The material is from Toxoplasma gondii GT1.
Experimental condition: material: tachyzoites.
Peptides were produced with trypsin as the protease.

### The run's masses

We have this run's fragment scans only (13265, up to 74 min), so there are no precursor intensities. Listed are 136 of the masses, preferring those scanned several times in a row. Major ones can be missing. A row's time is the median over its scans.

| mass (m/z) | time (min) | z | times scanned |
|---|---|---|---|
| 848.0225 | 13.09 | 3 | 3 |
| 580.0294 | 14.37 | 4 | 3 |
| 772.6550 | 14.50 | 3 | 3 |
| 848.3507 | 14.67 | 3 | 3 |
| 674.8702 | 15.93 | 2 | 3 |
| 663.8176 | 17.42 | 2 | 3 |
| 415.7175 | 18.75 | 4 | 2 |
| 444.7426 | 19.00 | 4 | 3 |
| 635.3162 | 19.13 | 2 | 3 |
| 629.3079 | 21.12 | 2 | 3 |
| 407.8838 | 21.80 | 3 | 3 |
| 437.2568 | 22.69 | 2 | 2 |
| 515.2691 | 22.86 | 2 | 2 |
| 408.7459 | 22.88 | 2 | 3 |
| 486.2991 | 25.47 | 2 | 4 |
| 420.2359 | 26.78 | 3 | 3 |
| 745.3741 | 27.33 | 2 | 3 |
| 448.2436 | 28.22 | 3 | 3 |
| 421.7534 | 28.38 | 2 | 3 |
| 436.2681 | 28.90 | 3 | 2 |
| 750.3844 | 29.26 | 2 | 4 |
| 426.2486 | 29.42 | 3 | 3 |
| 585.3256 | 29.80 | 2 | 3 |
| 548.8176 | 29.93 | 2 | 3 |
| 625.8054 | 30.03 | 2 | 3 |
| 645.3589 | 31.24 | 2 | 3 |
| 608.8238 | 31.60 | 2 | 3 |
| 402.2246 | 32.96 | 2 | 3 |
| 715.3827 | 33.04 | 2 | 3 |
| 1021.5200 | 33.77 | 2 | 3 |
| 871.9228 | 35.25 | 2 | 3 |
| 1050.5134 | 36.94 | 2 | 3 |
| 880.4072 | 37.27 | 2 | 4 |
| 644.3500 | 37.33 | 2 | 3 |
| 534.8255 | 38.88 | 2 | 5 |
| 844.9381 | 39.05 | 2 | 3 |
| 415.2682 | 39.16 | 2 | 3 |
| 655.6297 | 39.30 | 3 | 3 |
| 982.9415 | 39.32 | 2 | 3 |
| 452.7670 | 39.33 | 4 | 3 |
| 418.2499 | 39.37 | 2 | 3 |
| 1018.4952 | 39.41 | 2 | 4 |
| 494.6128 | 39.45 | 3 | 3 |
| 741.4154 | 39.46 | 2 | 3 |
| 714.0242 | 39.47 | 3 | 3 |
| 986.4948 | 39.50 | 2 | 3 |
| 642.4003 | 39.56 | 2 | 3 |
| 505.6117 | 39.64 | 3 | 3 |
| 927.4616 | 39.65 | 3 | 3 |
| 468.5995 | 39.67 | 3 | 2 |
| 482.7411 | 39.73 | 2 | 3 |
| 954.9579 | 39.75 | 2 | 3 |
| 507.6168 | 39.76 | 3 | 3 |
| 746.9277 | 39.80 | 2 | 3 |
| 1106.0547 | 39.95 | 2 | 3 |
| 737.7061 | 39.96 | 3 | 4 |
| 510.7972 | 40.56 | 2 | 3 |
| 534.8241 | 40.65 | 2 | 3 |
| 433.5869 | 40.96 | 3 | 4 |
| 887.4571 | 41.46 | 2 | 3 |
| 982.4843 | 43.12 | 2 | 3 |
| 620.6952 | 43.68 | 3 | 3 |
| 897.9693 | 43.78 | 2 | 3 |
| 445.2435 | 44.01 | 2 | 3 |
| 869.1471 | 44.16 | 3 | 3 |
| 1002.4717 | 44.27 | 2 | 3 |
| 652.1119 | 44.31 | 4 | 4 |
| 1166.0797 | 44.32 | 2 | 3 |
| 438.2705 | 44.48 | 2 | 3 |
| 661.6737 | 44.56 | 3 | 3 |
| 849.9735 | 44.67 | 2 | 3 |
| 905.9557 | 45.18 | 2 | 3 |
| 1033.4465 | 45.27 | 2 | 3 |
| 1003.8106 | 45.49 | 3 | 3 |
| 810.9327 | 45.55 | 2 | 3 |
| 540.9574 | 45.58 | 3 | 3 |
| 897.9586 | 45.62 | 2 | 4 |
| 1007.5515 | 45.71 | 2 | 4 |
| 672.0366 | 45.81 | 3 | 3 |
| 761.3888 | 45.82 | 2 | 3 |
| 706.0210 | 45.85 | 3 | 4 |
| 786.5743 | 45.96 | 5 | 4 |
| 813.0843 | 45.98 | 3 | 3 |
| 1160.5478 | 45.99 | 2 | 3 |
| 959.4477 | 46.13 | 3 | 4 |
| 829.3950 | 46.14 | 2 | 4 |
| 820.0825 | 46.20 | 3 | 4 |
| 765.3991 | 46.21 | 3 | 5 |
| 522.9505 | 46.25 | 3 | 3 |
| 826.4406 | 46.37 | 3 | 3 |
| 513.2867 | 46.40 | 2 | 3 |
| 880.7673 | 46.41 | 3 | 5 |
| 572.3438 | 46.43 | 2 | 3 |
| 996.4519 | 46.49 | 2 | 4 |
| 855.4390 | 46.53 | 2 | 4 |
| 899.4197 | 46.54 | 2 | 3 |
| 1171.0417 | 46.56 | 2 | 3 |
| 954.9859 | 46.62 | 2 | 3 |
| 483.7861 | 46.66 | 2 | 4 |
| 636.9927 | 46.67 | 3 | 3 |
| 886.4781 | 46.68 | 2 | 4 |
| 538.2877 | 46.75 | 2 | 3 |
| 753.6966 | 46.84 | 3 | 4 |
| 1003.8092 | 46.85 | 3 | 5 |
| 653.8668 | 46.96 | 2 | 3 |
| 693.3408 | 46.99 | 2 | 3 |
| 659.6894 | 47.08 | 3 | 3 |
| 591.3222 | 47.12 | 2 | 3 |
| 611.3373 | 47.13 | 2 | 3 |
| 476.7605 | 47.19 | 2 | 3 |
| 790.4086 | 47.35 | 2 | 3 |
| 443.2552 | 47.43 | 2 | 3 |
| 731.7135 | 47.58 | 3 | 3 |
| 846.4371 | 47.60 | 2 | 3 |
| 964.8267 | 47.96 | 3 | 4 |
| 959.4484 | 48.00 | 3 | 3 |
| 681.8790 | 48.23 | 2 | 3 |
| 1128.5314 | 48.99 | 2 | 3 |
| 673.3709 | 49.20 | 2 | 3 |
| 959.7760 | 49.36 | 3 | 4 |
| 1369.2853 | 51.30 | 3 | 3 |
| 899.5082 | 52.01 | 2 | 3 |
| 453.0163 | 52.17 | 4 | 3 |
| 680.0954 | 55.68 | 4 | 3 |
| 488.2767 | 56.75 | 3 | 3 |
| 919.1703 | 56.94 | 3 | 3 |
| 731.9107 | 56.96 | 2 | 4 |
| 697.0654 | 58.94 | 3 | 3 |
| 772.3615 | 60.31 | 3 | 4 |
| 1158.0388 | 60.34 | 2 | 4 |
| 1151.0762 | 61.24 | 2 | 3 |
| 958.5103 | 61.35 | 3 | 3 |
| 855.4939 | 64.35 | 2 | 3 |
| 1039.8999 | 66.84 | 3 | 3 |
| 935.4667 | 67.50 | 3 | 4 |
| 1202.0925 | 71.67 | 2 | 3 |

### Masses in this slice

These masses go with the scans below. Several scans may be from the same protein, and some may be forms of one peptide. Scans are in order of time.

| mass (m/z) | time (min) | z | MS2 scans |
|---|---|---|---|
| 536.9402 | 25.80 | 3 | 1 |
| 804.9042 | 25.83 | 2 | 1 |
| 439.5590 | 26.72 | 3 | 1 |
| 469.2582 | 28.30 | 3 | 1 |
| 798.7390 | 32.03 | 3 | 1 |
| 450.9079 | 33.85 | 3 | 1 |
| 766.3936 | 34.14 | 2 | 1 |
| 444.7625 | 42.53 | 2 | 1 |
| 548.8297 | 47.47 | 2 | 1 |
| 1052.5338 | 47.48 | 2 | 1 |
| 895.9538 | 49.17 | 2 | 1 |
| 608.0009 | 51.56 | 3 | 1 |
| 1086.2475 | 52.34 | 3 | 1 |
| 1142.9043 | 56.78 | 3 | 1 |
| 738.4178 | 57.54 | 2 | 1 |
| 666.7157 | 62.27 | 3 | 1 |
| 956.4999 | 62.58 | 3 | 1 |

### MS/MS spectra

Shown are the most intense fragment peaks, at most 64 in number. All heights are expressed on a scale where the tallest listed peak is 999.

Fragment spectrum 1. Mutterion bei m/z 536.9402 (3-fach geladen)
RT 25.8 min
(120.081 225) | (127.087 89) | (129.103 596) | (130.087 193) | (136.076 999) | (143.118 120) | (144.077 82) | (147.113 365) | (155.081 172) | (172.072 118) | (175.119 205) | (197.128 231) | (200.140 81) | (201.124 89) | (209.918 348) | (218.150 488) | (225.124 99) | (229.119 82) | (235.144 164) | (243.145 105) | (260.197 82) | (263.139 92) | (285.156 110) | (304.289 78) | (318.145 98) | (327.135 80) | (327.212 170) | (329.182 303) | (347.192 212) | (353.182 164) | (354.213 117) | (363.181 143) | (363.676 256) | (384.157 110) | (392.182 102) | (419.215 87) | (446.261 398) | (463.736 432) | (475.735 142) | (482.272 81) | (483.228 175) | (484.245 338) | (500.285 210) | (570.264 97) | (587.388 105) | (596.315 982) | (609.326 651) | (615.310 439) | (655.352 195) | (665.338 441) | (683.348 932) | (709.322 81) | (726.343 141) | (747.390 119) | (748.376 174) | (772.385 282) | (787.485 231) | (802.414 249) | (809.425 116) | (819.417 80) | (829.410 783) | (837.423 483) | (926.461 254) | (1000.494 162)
What it could be:
1. LGRPGDSPGYYVEAK [0.99]
Peak labels:
ion	m/z
internal PG-CO	127.087
y1-H2O	129.103
y1-NH3	130.087
imm(Y)	136.076
a2	143.118
y1	147.113
internal PG	155.081
y2-H2O	200.140
y2-NH3	201.124
y2	218.150
internal VE	229.119
internal YV-CO	235.144
internal YV	263.139
internal PGY	318.145
internal YY	327.135
b3	327.212
y3-H2O	329.182
y3	347.192
internal GYY	384.157
internal YVE	392.182
b9++	419.215
y4	446.261
y8++	463.736
internal GYYV	483.228
b6	596.315
y5	609.326
a7	655.352
b7-H2O	665.338
b7	683.348
internal PGYYVE	709.322
y6	772.385
a9	809.425
b9-H2O	819.417
y7	829.410
b9	837.423
y8	926.461
b10	1000.494

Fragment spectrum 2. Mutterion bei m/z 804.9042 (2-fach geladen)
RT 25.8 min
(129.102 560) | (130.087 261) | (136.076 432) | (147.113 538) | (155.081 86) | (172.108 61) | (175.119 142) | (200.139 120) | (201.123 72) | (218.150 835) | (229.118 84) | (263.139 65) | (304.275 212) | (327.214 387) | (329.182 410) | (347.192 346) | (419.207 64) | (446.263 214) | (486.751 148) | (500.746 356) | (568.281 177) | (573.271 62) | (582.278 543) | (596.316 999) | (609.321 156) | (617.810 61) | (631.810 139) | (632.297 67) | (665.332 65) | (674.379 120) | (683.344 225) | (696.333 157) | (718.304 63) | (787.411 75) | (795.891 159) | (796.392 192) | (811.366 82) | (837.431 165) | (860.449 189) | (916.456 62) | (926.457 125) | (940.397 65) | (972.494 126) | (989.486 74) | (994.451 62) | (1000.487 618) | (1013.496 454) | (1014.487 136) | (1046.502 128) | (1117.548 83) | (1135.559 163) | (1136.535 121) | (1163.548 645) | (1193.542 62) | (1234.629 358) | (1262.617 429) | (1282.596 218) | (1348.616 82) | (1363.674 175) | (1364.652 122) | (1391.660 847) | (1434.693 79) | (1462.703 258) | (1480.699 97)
The same neutral mass as scan 1, at another charge and at about the same time. Recurring here: scan 1's b7, b10, y1, y2, y3, y4, y5 and y8.
What it could be:
1. LGRPGDSPGYYVEAK [0.99]
Peak labels:
ion	m/z
y1-H2O	129.102
y1-NH3	130.087
imm(Y)	136.076
y1	147.113
internal PG	155.081
y2-H2O	200.139
y2-NH3	201.123
y2	218.150
internal VE	229.118
internal YV	263.139
b3	327.214
y3-H2O	329.182
y3	347.192
y4	446.263
b10++	500.746
b11-H2O++	573.271
b11++	582.278
b6	596.316
y5	609.321
b12++	631.810
b7-H2O	665.332
b7	683.344
b13++	696.333
precursor-NH3++	796.392
y8	926.457
a10	972.494
b10	1000.487
y9	1013.496
a11	1135.559
b11	1163.548
a12	1234.629
b12	1262.617
y12	1282.596
b13	1391.660
a14	1434.693
b14	1462.703

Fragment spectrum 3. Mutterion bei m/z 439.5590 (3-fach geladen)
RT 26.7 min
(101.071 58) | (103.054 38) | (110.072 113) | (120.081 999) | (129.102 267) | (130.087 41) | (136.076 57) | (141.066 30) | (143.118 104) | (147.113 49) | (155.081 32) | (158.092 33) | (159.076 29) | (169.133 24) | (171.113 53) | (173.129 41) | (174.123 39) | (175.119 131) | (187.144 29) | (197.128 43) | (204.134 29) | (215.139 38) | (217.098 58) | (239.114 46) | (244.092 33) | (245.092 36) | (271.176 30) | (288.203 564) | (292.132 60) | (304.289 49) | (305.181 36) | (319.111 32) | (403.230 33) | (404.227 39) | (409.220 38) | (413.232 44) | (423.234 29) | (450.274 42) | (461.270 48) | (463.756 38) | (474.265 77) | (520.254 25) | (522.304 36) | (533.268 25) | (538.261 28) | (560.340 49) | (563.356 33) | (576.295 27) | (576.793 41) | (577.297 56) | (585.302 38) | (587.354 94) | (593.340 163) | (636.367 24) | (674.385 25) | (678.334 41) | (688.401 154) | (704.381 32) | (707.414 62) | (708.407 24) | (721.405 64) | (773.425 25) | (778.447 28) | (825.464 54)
What it could be:
1. FNETHTIADLR [0.99]
Peak labels:
ion	m/z
imm(H)	110.072
imm(F)	120.081
y1-NH3	158.092
y1	175.119
internal TI-CO	187.144
internal TI-H2O	197.128
internal TI	215.139
internal TH	239.114
internal NE	244.092
b2-NH3	245.092
y2-NH3	271.176
y2	288.203
y3	403.230
y7-H2O++	404.227
y7++	413.232
internal HTIA	423.234
y8++	463.756
y4	474.265
y10-H2O++	576.295
y10-NH3++	576.793
y10-NH3++ 13C	577.297
y10++	585.302
y5	587.354
y6	688.401
y7	825.464

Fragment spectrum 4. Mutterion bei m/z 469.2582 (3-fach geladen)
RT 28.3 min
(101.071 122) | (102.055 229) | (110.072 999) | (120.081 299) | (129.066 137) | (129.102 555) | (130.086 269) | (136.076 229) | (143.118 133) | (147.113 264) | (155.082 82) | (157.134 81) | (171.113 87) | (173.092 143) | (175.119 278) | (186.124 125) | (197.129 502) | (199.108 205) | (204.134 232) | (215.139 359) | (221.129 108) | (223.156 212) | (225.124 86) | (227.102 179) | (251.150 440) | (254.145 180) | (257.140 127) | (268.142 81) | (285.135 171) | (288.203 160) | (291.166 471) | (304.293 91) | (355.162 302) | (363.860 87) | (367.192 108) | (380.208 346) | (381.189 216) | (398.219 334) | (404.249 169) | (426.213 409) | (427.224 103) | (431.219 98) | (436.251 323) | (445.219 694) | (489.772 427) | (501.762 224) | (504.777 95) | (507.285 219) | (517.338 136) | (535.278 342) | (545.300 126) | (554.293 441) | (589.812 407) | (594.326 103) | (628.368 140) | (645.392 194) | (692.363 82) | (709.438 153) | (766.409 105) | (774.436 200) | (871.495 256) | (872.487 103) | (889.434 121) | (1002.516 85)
What it could be:
1. HLFHPEQLISGK [0.99]
Peak labels:
ion	m/z
imm(Q)	101.071
imm(E)	102.055
imm(H)	110.072
imm(F)	120.081
y1-H2O	129.102
y1-NH3	130.086
y1	147.113
y2-H2O	186.124
internal PE-CO	199.108
y2	204.134
a2	223.156
internal PE	227.102
b2	251.150
internal FH-CO	257.140
b4++	268.142
internal FH	285.135
y3	291.166
internal PEQ	355.162
b3-H2O	380.208
b6++	381.189
b3	398.219
y4	404.249
y8++	436.251
b7++	445.219
b8++	501.762
y9++	504.777
a4	507.285
y5	517.338
b4	535.278
y6-NH3	628.368
y6	645.392
y7	774.436
y8	871.495
b7	889.434
b8	1002.516

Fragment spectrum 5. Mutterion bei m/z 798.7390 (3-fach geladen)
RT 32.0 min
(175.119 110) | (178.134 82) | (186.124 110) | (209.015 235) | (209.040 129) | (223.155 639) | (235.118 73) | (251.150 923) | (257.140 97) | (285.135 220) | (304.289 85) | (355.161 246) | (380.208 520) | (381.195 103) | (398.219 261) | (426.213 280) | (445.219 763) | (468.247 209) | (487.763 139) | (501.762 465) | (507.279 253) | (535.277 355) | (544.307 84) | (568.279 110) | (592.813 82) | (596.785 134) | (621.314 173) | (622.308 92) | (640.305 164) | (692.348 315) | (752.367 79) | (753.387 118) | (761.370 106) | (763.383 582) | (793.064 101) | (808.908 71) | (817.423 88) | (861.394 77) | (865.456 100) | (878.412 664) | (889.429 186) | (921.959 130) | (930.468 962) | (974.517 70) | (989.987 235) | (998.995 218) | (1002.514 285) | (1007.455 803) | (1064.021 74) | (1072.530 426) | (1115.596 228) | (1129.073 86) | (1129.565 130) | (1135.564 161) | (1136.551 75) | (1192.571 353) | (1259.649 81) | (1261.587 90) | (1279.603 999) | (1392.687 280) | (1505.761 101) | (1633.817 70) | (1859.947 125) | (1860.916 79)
Relative to scan 4, the neutral mass is about 988.44 Da heavier. The peaks in common include that scan's b2, b3, b4, b7, b7++, b8 and b8++. Moved by the same mass: scan 4's y2 to 1192.571 (y11 here), y3 to 1279.603 (y12 here), y4 to 1392.687 (y13 here), y5 to 1505.761 (y14 here), y6 to 1633.817 (y15 here).
What it could be:
1. HLFHPEQLISGKEDAANNFAR [0.99]
Peak labels:
ion	m/z
y1	175.119
internal GK	186.124
a2	223.155
internal HP	235.118
b2	251.150
internal FH-CO	257.140
internal FH	285.135
internal PEQ	355.161
b3-H2O	380.208
b3	398.219
b7++	445.219
internal PEQL	468.247
b8++	501.762
a4	507.279
b4	535.277
y10++	568.279
b10-H2O++	592.813
y11++	596.785
y5	621.314
y12++	640.305
y6	692.348
y14++	753.387
b6	761.370
y7	763.383
precursor-NH3+++	793.064
y15-NH3++	808.908
y15++	817.423
y8	878.412
b7	889.429
y17-NH3++	921.959
y17++	930.468
a8	974.517
y18-H2O++	989.987
y18++	998.995
b8	1002.514
y9	1007.455
y19-NH3++	1064.021
y19++	1072.530
b9	1115.596
y20++	1129.073
y20++ 13C	1129.565
y11	1192.571
b11	1259.649
y12-H2O	1261.587
y12	1279.603
y13	1392.687
y14	1505.761
y15	1633.817

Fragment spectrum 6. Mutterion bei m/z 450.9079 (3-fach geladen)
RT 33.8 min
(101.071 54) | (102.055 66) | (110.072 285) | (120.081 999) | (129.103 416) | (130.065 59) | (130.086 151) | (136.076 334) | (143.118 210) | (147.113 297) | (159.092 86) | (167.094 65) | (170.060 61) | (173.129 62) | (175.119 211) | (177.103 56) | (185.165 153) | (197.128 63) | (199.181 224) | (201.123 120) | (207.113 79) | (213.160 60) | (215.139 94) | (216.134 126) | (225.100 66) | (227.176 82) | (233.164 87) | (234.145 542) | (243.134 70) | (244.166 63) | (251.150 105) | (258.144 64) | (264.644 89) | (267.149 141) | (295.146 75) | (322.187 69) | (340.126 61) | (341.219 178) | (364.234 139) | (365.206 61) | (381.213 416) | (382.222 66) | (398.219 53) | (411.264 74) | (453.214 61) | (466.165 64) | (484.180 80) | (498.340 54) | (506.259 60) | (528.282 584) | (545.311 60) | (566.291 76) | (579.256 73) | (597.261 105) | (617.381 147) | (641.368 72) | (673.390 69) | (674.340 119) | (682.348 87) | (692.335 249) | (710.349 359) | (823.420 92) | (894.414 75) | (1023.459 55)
What it could be:
1. LLHSDSGLFFSK [0.99]
Peak labels:
ion	m/z
imm(H)	110.072
imm(F)	120.081
y1-H2O	129.103
y1-NH3	130.086
y1	147.113
a2	199.181
y2-H2O	216.134
internal HS	225.100
b2	227.176
y2	234.145
internal LH	251.150
internal SGL	258.144
y4++	264.644
internal FF-CO	267.149
internal FF	295.146
internal HSD	340.126
b3	364.234
y3	381.213
y4	528.282
b5	566.291
y5	641.368
a7	682.348
b7-H2O	692.335
b7	710.349

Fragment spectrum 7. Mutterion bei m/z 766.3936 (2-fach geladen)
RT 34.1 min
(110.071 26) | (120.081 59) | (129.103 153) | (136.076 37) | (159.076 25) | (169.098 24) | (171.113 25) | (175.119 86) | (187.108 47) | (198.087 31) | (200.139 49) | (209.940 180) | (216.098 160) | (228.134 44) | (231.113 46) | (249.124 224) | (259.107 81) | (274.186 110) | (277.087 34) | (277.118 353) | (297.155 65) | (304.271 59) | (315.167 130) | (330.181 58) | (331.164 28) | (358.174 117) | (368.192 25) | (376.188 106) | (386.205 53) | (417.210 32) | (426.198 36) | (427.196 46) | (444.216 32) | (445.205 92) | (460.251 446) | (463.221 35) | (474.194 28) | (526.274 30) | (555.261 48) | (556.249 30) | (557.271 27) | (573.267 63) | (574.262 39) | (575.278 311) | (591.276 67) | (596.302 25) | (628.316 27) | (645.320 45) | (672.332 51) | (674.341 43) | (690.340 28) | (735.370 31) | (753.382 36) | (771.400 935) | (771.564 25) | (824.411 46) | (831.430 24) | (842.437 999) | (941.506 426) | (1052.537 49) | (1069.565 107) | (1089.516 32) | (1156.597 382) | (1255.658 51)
What it could be:
1. EFVSQVAPVN[+0.9840]GEVR [0.99]
Peak labels:
ion	m/z
imm(F)	120.081
internal AP	169.098
internal VA	171.113
y1	175.119
internal VS	187.108
internal SQ-H2O	198.087
internal QV-CO	200.139
internal SQ	216.098
internal QV	228.134
a2	249.124
b2-H2O	259.107
y2	274.186
b2	277.118
internal VSQ-H2O	297.155
internal VSQ	315.167
b3-H2O	358.174
b3	376.188
y7++	386.205
b4-H2O	445.205
y4	460.251
b4	463.221
y5-H2O	557.271
b5-H2O	573.267
y5	575.278
b5	591.276
b6-H2O	672.332
y6	674.341
b6	690.340
y7-H2O	753.382
y7	771.400
y8	842.437
y9	941.506
y10-NH3	1052.537
y10	1069.565
y11	1156.597
y12	1255.658

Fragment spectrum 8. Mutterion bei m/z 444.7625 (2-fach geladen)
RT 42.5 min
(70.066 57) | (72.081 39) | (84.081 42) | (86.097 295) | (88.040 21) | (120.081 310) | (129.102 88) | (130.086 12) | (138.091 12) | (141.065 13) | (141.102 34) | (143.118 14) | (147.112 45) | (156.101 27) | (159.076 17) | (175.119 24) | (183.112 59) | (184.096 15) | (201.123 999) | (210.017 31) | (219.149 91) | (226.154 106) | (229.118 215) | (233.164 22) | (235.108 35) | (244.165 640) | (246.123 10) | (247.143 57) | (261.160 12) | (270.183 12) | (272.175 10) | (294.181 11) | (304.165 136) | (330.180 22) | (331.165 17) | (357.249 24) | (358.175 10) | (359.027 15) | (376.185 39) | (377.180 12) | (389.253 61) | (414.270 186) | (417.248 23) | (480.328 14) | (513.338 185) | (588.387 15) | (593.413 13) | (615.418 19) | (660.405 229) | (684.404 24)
What it could be:
1. DLFVGLPK [0.99]
Peak labels:
ion	m/z
imm(P)	70.066
imm(V)	72.081
imm(K-NH3)	84.081
imm(L/I)	86.097
a1	88.040
imm(F)	120.081
y1-H2O	129.102
y1-NH3	130.086
y1	147.112
a2	201.123
internal FV-CO	219.149
y2-H2O	226.154
b2	229.118
internal LF-CO	233.164
y2	244.165
internal FV	247.143
internal LF	261.160
internal FVG	304.165
y3	357.249
b3-H2O	358.175
b3	376.185
y4	414.270
internal LFVG	417.248
y5	513.338
y6	660.405

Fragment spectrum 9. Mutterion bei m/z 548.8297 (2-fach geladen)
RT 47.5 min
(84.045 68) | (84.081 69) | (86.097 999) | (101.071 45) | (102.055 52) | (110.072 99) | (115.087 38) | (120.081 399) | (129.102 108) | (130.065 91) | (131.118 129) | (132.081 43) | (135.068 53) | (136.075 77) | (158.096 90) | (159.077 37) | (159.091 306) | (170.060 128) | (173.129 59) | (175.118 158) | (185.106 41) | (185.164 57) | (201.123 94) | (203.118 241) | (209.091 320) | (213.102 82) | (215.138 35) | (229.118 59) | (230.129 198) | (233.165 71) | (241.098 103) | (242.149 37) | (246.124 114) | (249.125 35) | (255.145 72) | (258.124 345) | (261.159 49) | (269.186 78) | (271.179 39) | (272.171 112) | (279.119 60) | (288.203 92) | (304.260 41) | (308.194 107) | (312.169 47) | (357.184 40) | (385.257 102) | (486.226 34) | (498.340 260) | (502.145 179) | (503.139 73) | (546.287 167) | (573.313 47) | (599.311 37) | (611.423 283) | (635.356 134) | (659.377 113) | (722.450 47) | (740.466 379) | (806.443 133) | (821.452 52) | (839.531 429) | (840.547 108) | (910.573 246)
What it could be:
1. WAVEILLPR [0.99]
Peak labels:
ion	m/z
imm(E-H2O)	84.045
imm(L/I)	86.097
imm(E)	102.055
imm(W)	159.091
y1	175.118
internal VE-CO	201.123
internal VE	229.118
a2	230.129
y2-NH3	255.145
b2	258.124
y2	272.171
y3	385.257
y4	498.340
b5	599.311
y5	611.423
y6-H2O	722.450
y6	740.466
y7	839.531
y8	910.573

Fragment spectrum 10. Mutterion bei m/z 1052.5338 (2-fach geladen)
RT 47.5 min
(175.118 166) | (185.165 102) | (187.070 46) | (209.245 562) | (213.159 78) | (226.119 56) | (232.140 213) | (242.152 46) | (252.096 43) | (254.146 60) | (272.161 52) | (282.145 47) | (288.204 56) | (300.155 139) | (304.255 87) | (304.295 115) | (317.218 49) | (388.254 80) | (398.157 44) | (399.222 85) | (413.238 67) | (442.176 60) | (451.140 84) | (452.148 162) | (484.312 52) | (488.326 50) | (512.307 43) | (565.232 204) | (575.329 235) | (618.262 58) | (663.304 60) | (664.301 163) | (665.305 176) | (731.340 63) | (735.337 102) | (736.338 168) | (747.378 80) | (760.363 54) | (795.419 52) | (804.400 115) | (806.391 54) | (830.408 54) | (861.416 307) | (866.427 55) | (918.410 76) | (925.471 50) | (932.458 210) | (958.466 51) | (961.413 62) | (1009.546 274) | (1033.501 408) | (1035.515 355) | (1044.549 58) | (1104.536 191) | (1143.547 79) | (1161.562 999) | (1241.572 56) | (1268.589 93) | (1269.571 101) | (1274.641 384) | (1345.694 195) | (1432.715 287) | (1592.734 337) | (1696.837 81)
What it could be:
1. LVEGLC[+57.0215]SALGATAGGGDWTLR [0.99]
Peak labels:
ion	m/z
y1	175.118
a2	185.165
internal EG	187.070
b2	213.159
internal SAL	272.161
internal EGL-H2O	282.145
y2	288.204
internal EGL	300.155
b4	399.222
a5	484.312
b5	512.307
y4	575.329
y6	747.378
y7	804.400
b8	830.408
y8	861.416
b9-H2O	925.471
y9	932.458
y10	1033.501
y11	1104.536
y12-H2O	1143.547
y12	1161.562
y13	1274.641
y14	1345.694
y15	1432.715
y16	1592.734

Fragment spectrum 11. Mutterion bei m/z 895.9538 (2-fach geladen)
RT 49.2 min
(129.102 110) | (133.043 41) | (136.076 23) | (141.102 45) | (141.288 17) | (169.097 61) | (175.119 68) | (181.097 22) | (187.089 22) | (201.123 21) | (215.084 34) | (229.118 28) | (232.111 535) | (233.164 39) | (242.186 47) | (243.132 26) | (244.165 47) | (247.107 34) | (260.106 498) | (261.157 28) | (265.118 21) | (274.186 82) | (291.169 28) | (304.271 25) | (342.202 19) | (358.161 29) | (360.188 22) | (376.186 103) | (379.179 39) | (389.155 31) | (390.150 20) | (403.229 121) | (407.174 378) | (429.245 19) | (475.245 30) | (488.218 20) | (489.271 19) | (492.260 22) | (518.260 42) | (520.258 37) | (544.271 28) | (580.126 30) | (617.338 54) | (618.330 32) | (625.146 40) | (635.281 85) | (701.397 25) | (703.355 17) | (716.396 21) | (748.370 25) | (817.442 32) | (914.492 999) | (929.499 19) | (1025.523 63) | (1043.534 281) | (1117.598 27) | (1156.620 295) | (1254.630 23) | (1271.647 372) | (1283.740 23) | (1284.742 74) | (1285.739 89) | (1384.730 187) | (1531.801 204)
What it could be:
1. C[+57.0215]VFLDLEPTVVDEVR [0.99]
Peak labels:
ion	m/z
a1	133.043
y1	175.119
internal TV	201.123
internal LD	229.118
a2	232.111
internal FL-CO	233.164
internal LE	243.132
b2	260.106
internal FL	261.157
y2	274.186
internal LDL	342.202
internal DLE	358.161
internal FLD	376.186
a3	379.179
y3	403.229
b3	407.174
internal FLDL	489.271
a4	492.260
y4	518.260
b4	520.258
b5	635.281
y6	716.396
b6	748.370
y7	817.442
y8	914.492
y9-H2O	1025.523
y9	1043.534
y10	1156.620
y11-NH3	1254.630
y11	1271.647
y12	1384.730
y13	1531.801

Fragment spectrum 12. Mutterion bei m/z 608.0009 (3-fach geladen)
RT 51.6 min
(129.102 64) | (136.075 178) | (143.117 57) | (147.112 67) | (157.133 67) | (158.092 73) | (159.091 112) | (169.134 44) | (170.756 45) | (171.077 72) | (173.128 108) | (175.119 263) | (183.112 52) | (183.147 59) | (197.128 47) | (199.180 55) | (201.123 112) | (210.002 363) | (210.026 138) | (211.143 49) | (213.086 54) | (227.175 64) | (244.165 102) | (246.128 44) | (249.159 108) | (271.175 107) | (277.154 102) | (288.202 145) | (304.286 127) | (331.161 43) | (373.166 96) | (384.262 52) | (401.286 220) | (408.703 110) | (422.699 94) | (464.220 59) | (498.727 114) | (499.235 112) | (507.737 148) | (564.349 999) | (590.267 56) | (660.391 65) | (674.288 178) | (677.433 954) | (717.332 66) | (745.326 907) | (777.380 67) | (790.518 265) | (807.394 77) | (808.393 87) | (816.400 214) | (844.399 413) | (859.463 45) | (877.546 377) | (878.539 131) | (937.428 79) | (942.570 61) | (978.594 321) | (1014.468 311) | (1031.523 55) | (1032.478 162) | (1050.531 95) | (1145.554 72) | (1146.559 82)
What it could be:
1. C[+57.0215]IRDEAVTSLLYLLR [0.99]
Peak labels:
ion	m/z
imm(Y)	136.075
y1-NH3	158.092
internal VT-CO	173.128
y1	175.119
internal VT-H2O	183.112
internal LL-CO	199.180
internal VT	201.123
internal LL	227.175
a2	246.128
internal LY-CO	249.159
y2-NH3	271.175
internal LY	277.154
y2	288.202
b6++	373.166
y3-NH3	384.262
y3	401.286
b7++	422.699
b8-H2O++	464.220
b9-H2O++	507.737
y4	564.349
b5	674.288
y5	677.433
a6	717.332
b6	745.326
y6	790.518
a7	816.400
b7	844.399
y7	877.546
y8	978.594
b9-H2O	1014.468
b9	1032.478
b10	1145.554
b10 13C	1146.559

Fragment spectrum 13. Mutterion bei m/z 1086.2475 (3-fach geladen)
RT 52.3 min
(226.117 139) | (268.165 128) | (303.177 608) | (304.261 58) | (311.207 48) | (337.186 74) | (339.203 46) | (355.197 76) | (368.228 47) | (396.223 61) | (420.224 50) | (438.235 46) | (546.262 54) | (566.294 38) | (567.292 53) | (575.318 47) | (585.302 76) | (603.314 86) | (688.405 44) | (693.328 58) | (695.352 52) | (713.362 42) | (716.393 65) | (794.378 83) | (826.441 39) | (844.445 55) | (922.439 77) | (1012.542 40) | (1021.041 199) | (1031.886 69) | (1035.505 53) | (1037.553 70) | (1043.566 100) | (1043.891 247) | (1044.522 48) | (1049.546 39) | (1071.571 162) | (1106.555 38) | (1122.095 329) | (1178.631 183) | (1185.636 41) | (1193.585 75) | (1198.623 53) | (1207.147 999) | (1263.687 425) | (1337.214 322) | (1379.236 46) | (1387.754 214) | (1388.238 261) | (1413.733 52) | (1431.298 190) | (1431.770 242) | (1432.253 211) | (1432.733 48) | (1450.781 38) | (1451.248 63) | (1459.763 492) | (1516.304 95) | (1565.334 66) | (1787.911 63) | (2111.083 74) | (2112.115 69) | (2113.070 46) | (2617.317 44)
What it could be:
1. GAPLGSTFIGLTTPRPPLSSLSALQTFGADQR [0.99]
Peak labels:
ion	m/z
b3	226.117
internal PLG	268.165
y2	303.177
a4	311.207
b4	339.203
internal PLGS	355.197
a5	368.228
b5	396.223
y5	546.262
b7-H2O	566.294
internal PLGSTF	603.314
y6	693.328
b8-H2O	713.362
y7	794.378
b9-H2O	826.441
b9	844.445
y8	922.439
y19-NH3++	1012.542
y19++	1021.041
y9	1035.505
y30+++	1043.566
y20++	1071.571
y10	1106.555
y21++	1122.095
y22++	1178.631
y11	1193.585
b13-H2O	1198.623
y23++	1207.147
y24++	1263.687
y25++	1337.214
y26-NH3++	1379.236
y26++	1387.754
y28-H2O++	1450.781
y28-NH3++	1451.248
y28++	1459.763
y29++	1516.304
y17	1787.911

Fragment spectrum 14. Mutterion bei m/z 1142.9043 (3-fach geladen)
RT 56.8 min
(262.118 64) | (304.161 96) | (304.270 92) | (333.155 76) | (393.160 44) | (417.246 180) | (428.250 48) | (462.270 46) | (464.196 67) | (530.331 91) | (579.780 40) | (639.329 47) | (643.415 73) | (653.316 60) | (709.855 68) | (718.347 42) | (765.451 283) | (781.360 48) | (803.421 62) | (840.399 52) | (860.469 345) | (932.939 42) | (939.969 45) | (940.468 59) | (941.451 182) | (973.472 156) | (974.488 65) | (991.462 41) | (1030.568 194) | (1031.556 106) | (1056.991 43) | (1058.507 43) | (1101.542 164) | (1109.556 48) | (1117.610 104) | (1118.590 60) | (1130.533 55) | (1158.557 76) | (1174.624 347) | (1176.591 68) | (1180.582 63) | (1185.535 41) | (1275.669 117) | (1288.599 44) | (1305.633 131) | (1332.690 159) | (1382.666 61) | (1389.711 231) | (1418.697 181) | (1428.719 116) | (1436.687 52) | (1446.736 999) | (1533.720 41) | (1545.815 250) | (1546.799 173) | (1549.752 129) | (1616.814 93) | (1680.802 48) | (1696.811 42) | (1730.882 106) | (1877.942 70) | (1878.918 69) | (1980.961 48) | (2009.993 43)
What it could be:
1. KLADNC[+57.0215]TGLQGFLMFNAVGGGTGSGLGC[+57.0215]LLLER [0.99]
Peak labels:
ion	m/z
internal FN	262.118
y2	304.161
internal QGF	333.155
internal MFN	393.160
y3	417.246
b4	428.250
internal MFNA	464.196
y4	530.331
b11++	579.780
y5	643.415
b12++	653.316
b13++	709.855
b15-NH3++	840.399
y7	860.469
b17-NH3++	932.939
b17++	941.451
b9	973.472
y9	1030.568
b10	1101.542
y10	1117.610
b11	1158.557
y11	1174.624
y12	1275.669
b12-NH3	1288.599
b12	1305.633
y13	1332.690
y14	1389.711
b13	1418.697
y15-H2O	1428.719
y15	1446.736
y16	1545.815
b14	1549.752
y17	1616.814
b15	1696.811
y18	1730.882
y19	1877.942
b18	1980.961

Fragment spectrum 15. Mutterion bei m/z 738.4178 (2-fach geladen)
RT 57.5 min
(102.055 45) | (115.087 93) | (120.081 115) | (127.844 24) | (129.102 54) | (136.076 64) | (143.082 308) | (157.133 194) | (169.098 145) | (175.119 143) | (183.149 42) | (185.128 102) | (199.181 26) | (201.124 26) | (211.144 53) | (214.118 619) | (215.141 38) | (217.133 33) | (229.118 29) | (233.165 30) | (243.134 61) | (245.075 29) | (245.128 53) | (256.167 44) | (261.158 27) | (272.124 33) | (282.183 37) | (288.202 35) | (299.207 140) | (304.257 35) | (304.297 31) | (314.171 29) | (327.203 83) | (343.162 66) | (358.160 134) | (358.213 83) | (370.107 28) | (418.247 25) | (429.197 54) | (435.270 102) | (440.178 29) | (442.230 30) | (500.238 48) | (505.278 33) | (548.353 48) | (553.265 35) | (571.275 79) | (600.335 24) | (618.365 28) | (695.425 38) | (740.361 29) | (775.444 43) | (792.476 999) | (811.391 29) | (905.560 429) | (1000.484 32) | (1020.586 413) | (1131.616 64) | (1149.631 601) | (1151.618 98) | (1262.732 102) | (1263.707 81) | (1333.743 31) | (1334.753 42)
What it could be:
1. AAAIEDLPFIFLR [0.99]
Peak labels:
ion	m/z
imm(E)	102.055
a2	115.087
imm(F)	120.081
b2	143.082
internal AI-CO	157.133
y1	175.119
internal LP-CO	183.149
internal AI	185.128
internal DL-CO	201.124
internal LP	211.144
b3	214.118
internal PF-CO	217.133
internal DL	229.118
internal FI-CO	233.165
internal IE	243.134
internal ED	245.075
internal PF	245.128
internal AAI	256.167
internal FI	261.158
y2	288.202
a4	299.207
internal AIE	314.171
b4	327.203
internal IED	358.160
internal LPF	358.213
y3-NH3	418.247
internal AIED	429.197
y3	435.270
internal PFIF	505.278
y4	548.353
b6-H2O	553.265
b6	571.275
internal PFIFL	618.365
y5	695.425
y6-NH3	775.444
y6	792.476
y7	905.560
y8	1020.586
y9-H2O	1131.616
y9	1149.631
y11	1333.743
y11 13C	1334.753

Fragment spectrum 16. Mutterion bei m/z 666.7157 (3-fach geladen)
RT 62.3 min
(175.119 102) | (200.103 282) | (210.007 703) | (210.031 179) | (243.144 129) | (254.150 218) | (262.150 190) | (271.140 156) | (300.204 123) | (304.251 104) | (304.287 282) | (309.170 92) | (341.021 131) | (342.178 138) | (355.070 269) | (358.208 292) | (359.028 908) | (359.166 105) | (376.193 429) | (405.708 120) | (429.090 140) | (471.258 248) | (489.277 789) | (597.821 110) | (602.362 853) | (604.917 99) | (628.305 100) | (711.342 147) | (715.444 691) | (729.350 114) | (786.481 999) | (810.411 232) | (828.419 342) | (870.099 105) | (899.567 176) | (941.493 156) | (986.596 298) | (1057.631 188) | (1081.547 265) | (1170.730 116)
What it could be:
1. AAGAASAQTVLASLALLLNSR [0.99]
Peak labels:
ion	m/z
y1	175.119
b3	200.103
a4	243.144
y2	262.150
b4	271.140
b5	342.178
y3-NH3	359.166
y3	376.193
y4	489.277
y5	602.362
b8	628.305
b9-H2O	711.342
y6	715.444
b9	729.350
y7	786.481
b10-H2O	810.411
b10	828.419
y8	899.567
b11	941.493
y9	986.596
y10	1057.631
y11	1170.730

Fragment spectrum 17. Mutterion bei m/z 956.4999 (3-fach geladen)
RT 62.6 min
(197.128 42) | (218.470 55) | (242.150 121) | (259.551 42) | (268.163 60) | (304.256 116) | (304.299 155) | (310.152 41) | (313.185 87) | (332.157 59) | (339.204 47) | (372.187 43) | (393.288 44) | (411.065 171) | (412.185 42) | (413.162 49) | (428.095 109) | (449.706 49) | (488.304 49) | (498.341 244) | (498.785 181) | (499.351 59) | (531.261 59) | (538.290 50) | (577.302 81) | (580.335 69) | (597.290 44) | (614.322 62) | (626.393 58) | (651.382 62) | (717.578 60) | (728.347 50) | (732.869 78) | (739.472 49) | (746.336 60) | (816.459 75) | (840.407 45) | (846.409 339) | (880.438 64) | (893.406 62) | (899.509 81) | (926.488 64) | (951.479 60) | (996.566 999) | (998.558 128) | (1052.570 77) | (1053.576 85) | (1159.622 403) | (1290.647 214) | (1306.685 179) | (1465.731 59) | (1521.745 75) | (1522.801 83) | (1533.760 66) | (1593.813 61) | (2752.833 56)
What it could be:
1. GLAALTAAFPSQFASQFYPC[+57.0215]LQPLLR [0.90]
Peak labels:
ion	m/z
b3	242.150
b4	313.185
internal FPS	332.157
internal LQP	339.204
y4	498.341
y8++	498.785
b7-H2O	580.335
y5	626.393
b8-H2O	651.382
y6	739.472
b9	816.459
y7	899.509
y8	996.566
y9	1159.622
y10	1306.685

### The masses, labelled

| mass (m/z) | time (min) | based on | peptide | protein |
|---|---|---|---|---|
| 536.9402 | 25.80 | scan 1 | LGRPGDSPGYYVEAK | Transmembrane protein (A0A125YRJ9) |
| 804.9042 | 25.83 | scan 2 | LGRPGDSPGYYVEAK | Transmembrane protein (A0A125YRJ9) |
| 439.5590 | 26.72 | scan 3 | FNETHTIADLR | UBX domain-containing protein (S7UH77) |
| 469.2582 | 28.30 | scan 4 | HLFHPEQLISGK | Tubulin alpha chain (P10873) |
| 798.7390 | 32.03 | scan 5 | HLFHPEQLISGKEDAANNFAR | Tubulin alpha chain (P10873) |
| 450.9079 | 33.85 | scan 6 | LLHSDSGLFFSK | HEAT repeat-containing protein (S7W129) |
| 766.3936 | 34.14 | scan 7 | EFVSQVAPVN[+0.9840]GEVR | UBX domain-containing protein (S7UH77) |
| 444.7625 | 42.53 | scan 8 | DLFVGLPK | Transmembrane protein (A0A125YRJ9) |
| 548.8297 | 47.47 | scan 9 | WAVEILLPR | HEAT repeat-containing protein (S7W129) |
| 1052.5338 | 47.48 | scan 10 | LVEGLC[+57.0215]SALGATAGGGDWTLR | HEAT repeat-containing protein (S7W129) |
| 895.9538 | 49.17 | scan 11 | C[+57.0215]VFLDLEPTVVDEVR | Tubulin alpha chain (P10873) |
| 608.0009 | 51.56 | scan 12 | C[+57.0215]IRDEAVTSLLYLLR | HEAT repeat-containing protein (S7W129) |
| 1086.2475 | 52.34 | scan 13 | GAPLGSTFIGLTTPRPPLSSLSALQTFGADQR | Transmembrane protein (A0A125YRJ9) |
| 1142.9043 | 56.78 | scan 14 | KLADNC[+57.0215]TGLQGFLMFNAVGGGTGSGLGC[+57.0215]LLLER | Tubulin alpha chain (P10873) |
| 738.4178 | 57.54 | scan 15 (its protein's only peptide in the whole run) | AAAIEDLPFIFLR | Endonuclease/exonuclease/phosphatase family protein (S7UFH0) (rests on one peptide) |
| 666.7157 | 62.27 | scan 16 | AAGAASAQTVLASLALLLNSR | HEAT repeat-containing protein (S7W129) |
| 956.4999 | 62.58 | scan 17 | GLAALTAAFPSQFASQFYPC[+57.0215]LQPLLR | HEAT repeat-containing protein (S7W129) |

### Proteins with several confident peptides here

- Scans 1, 2, 8 and 13: 3 peptides of Transmembrane protein (TGGT1_200360, A0A125YRJ9). These scans cover residues 26-80 of its 186 residues.
- Scans 3 and 7: 2 peptides of UBX domain-containing protein (TGGT1_220500, S7UH77). These scans cover residues 330-354 of its 387 residues.
- Scans 4, 5, 11 and 14: 4 peptides of Tubulin alpha chain (P10873). These scans cover residues 65-79, 85-105 and 124-156 of its 453 residues.
- Scans 6, 9, 10, 12, 16 and 17: 6 peptides of HEAT repeat-containing protein (TGGT1_315670, S7W129). These scans cover residues 138-152, 175-186, 385-410, 496-516, 551-571 and 628-636 of its 766 residues.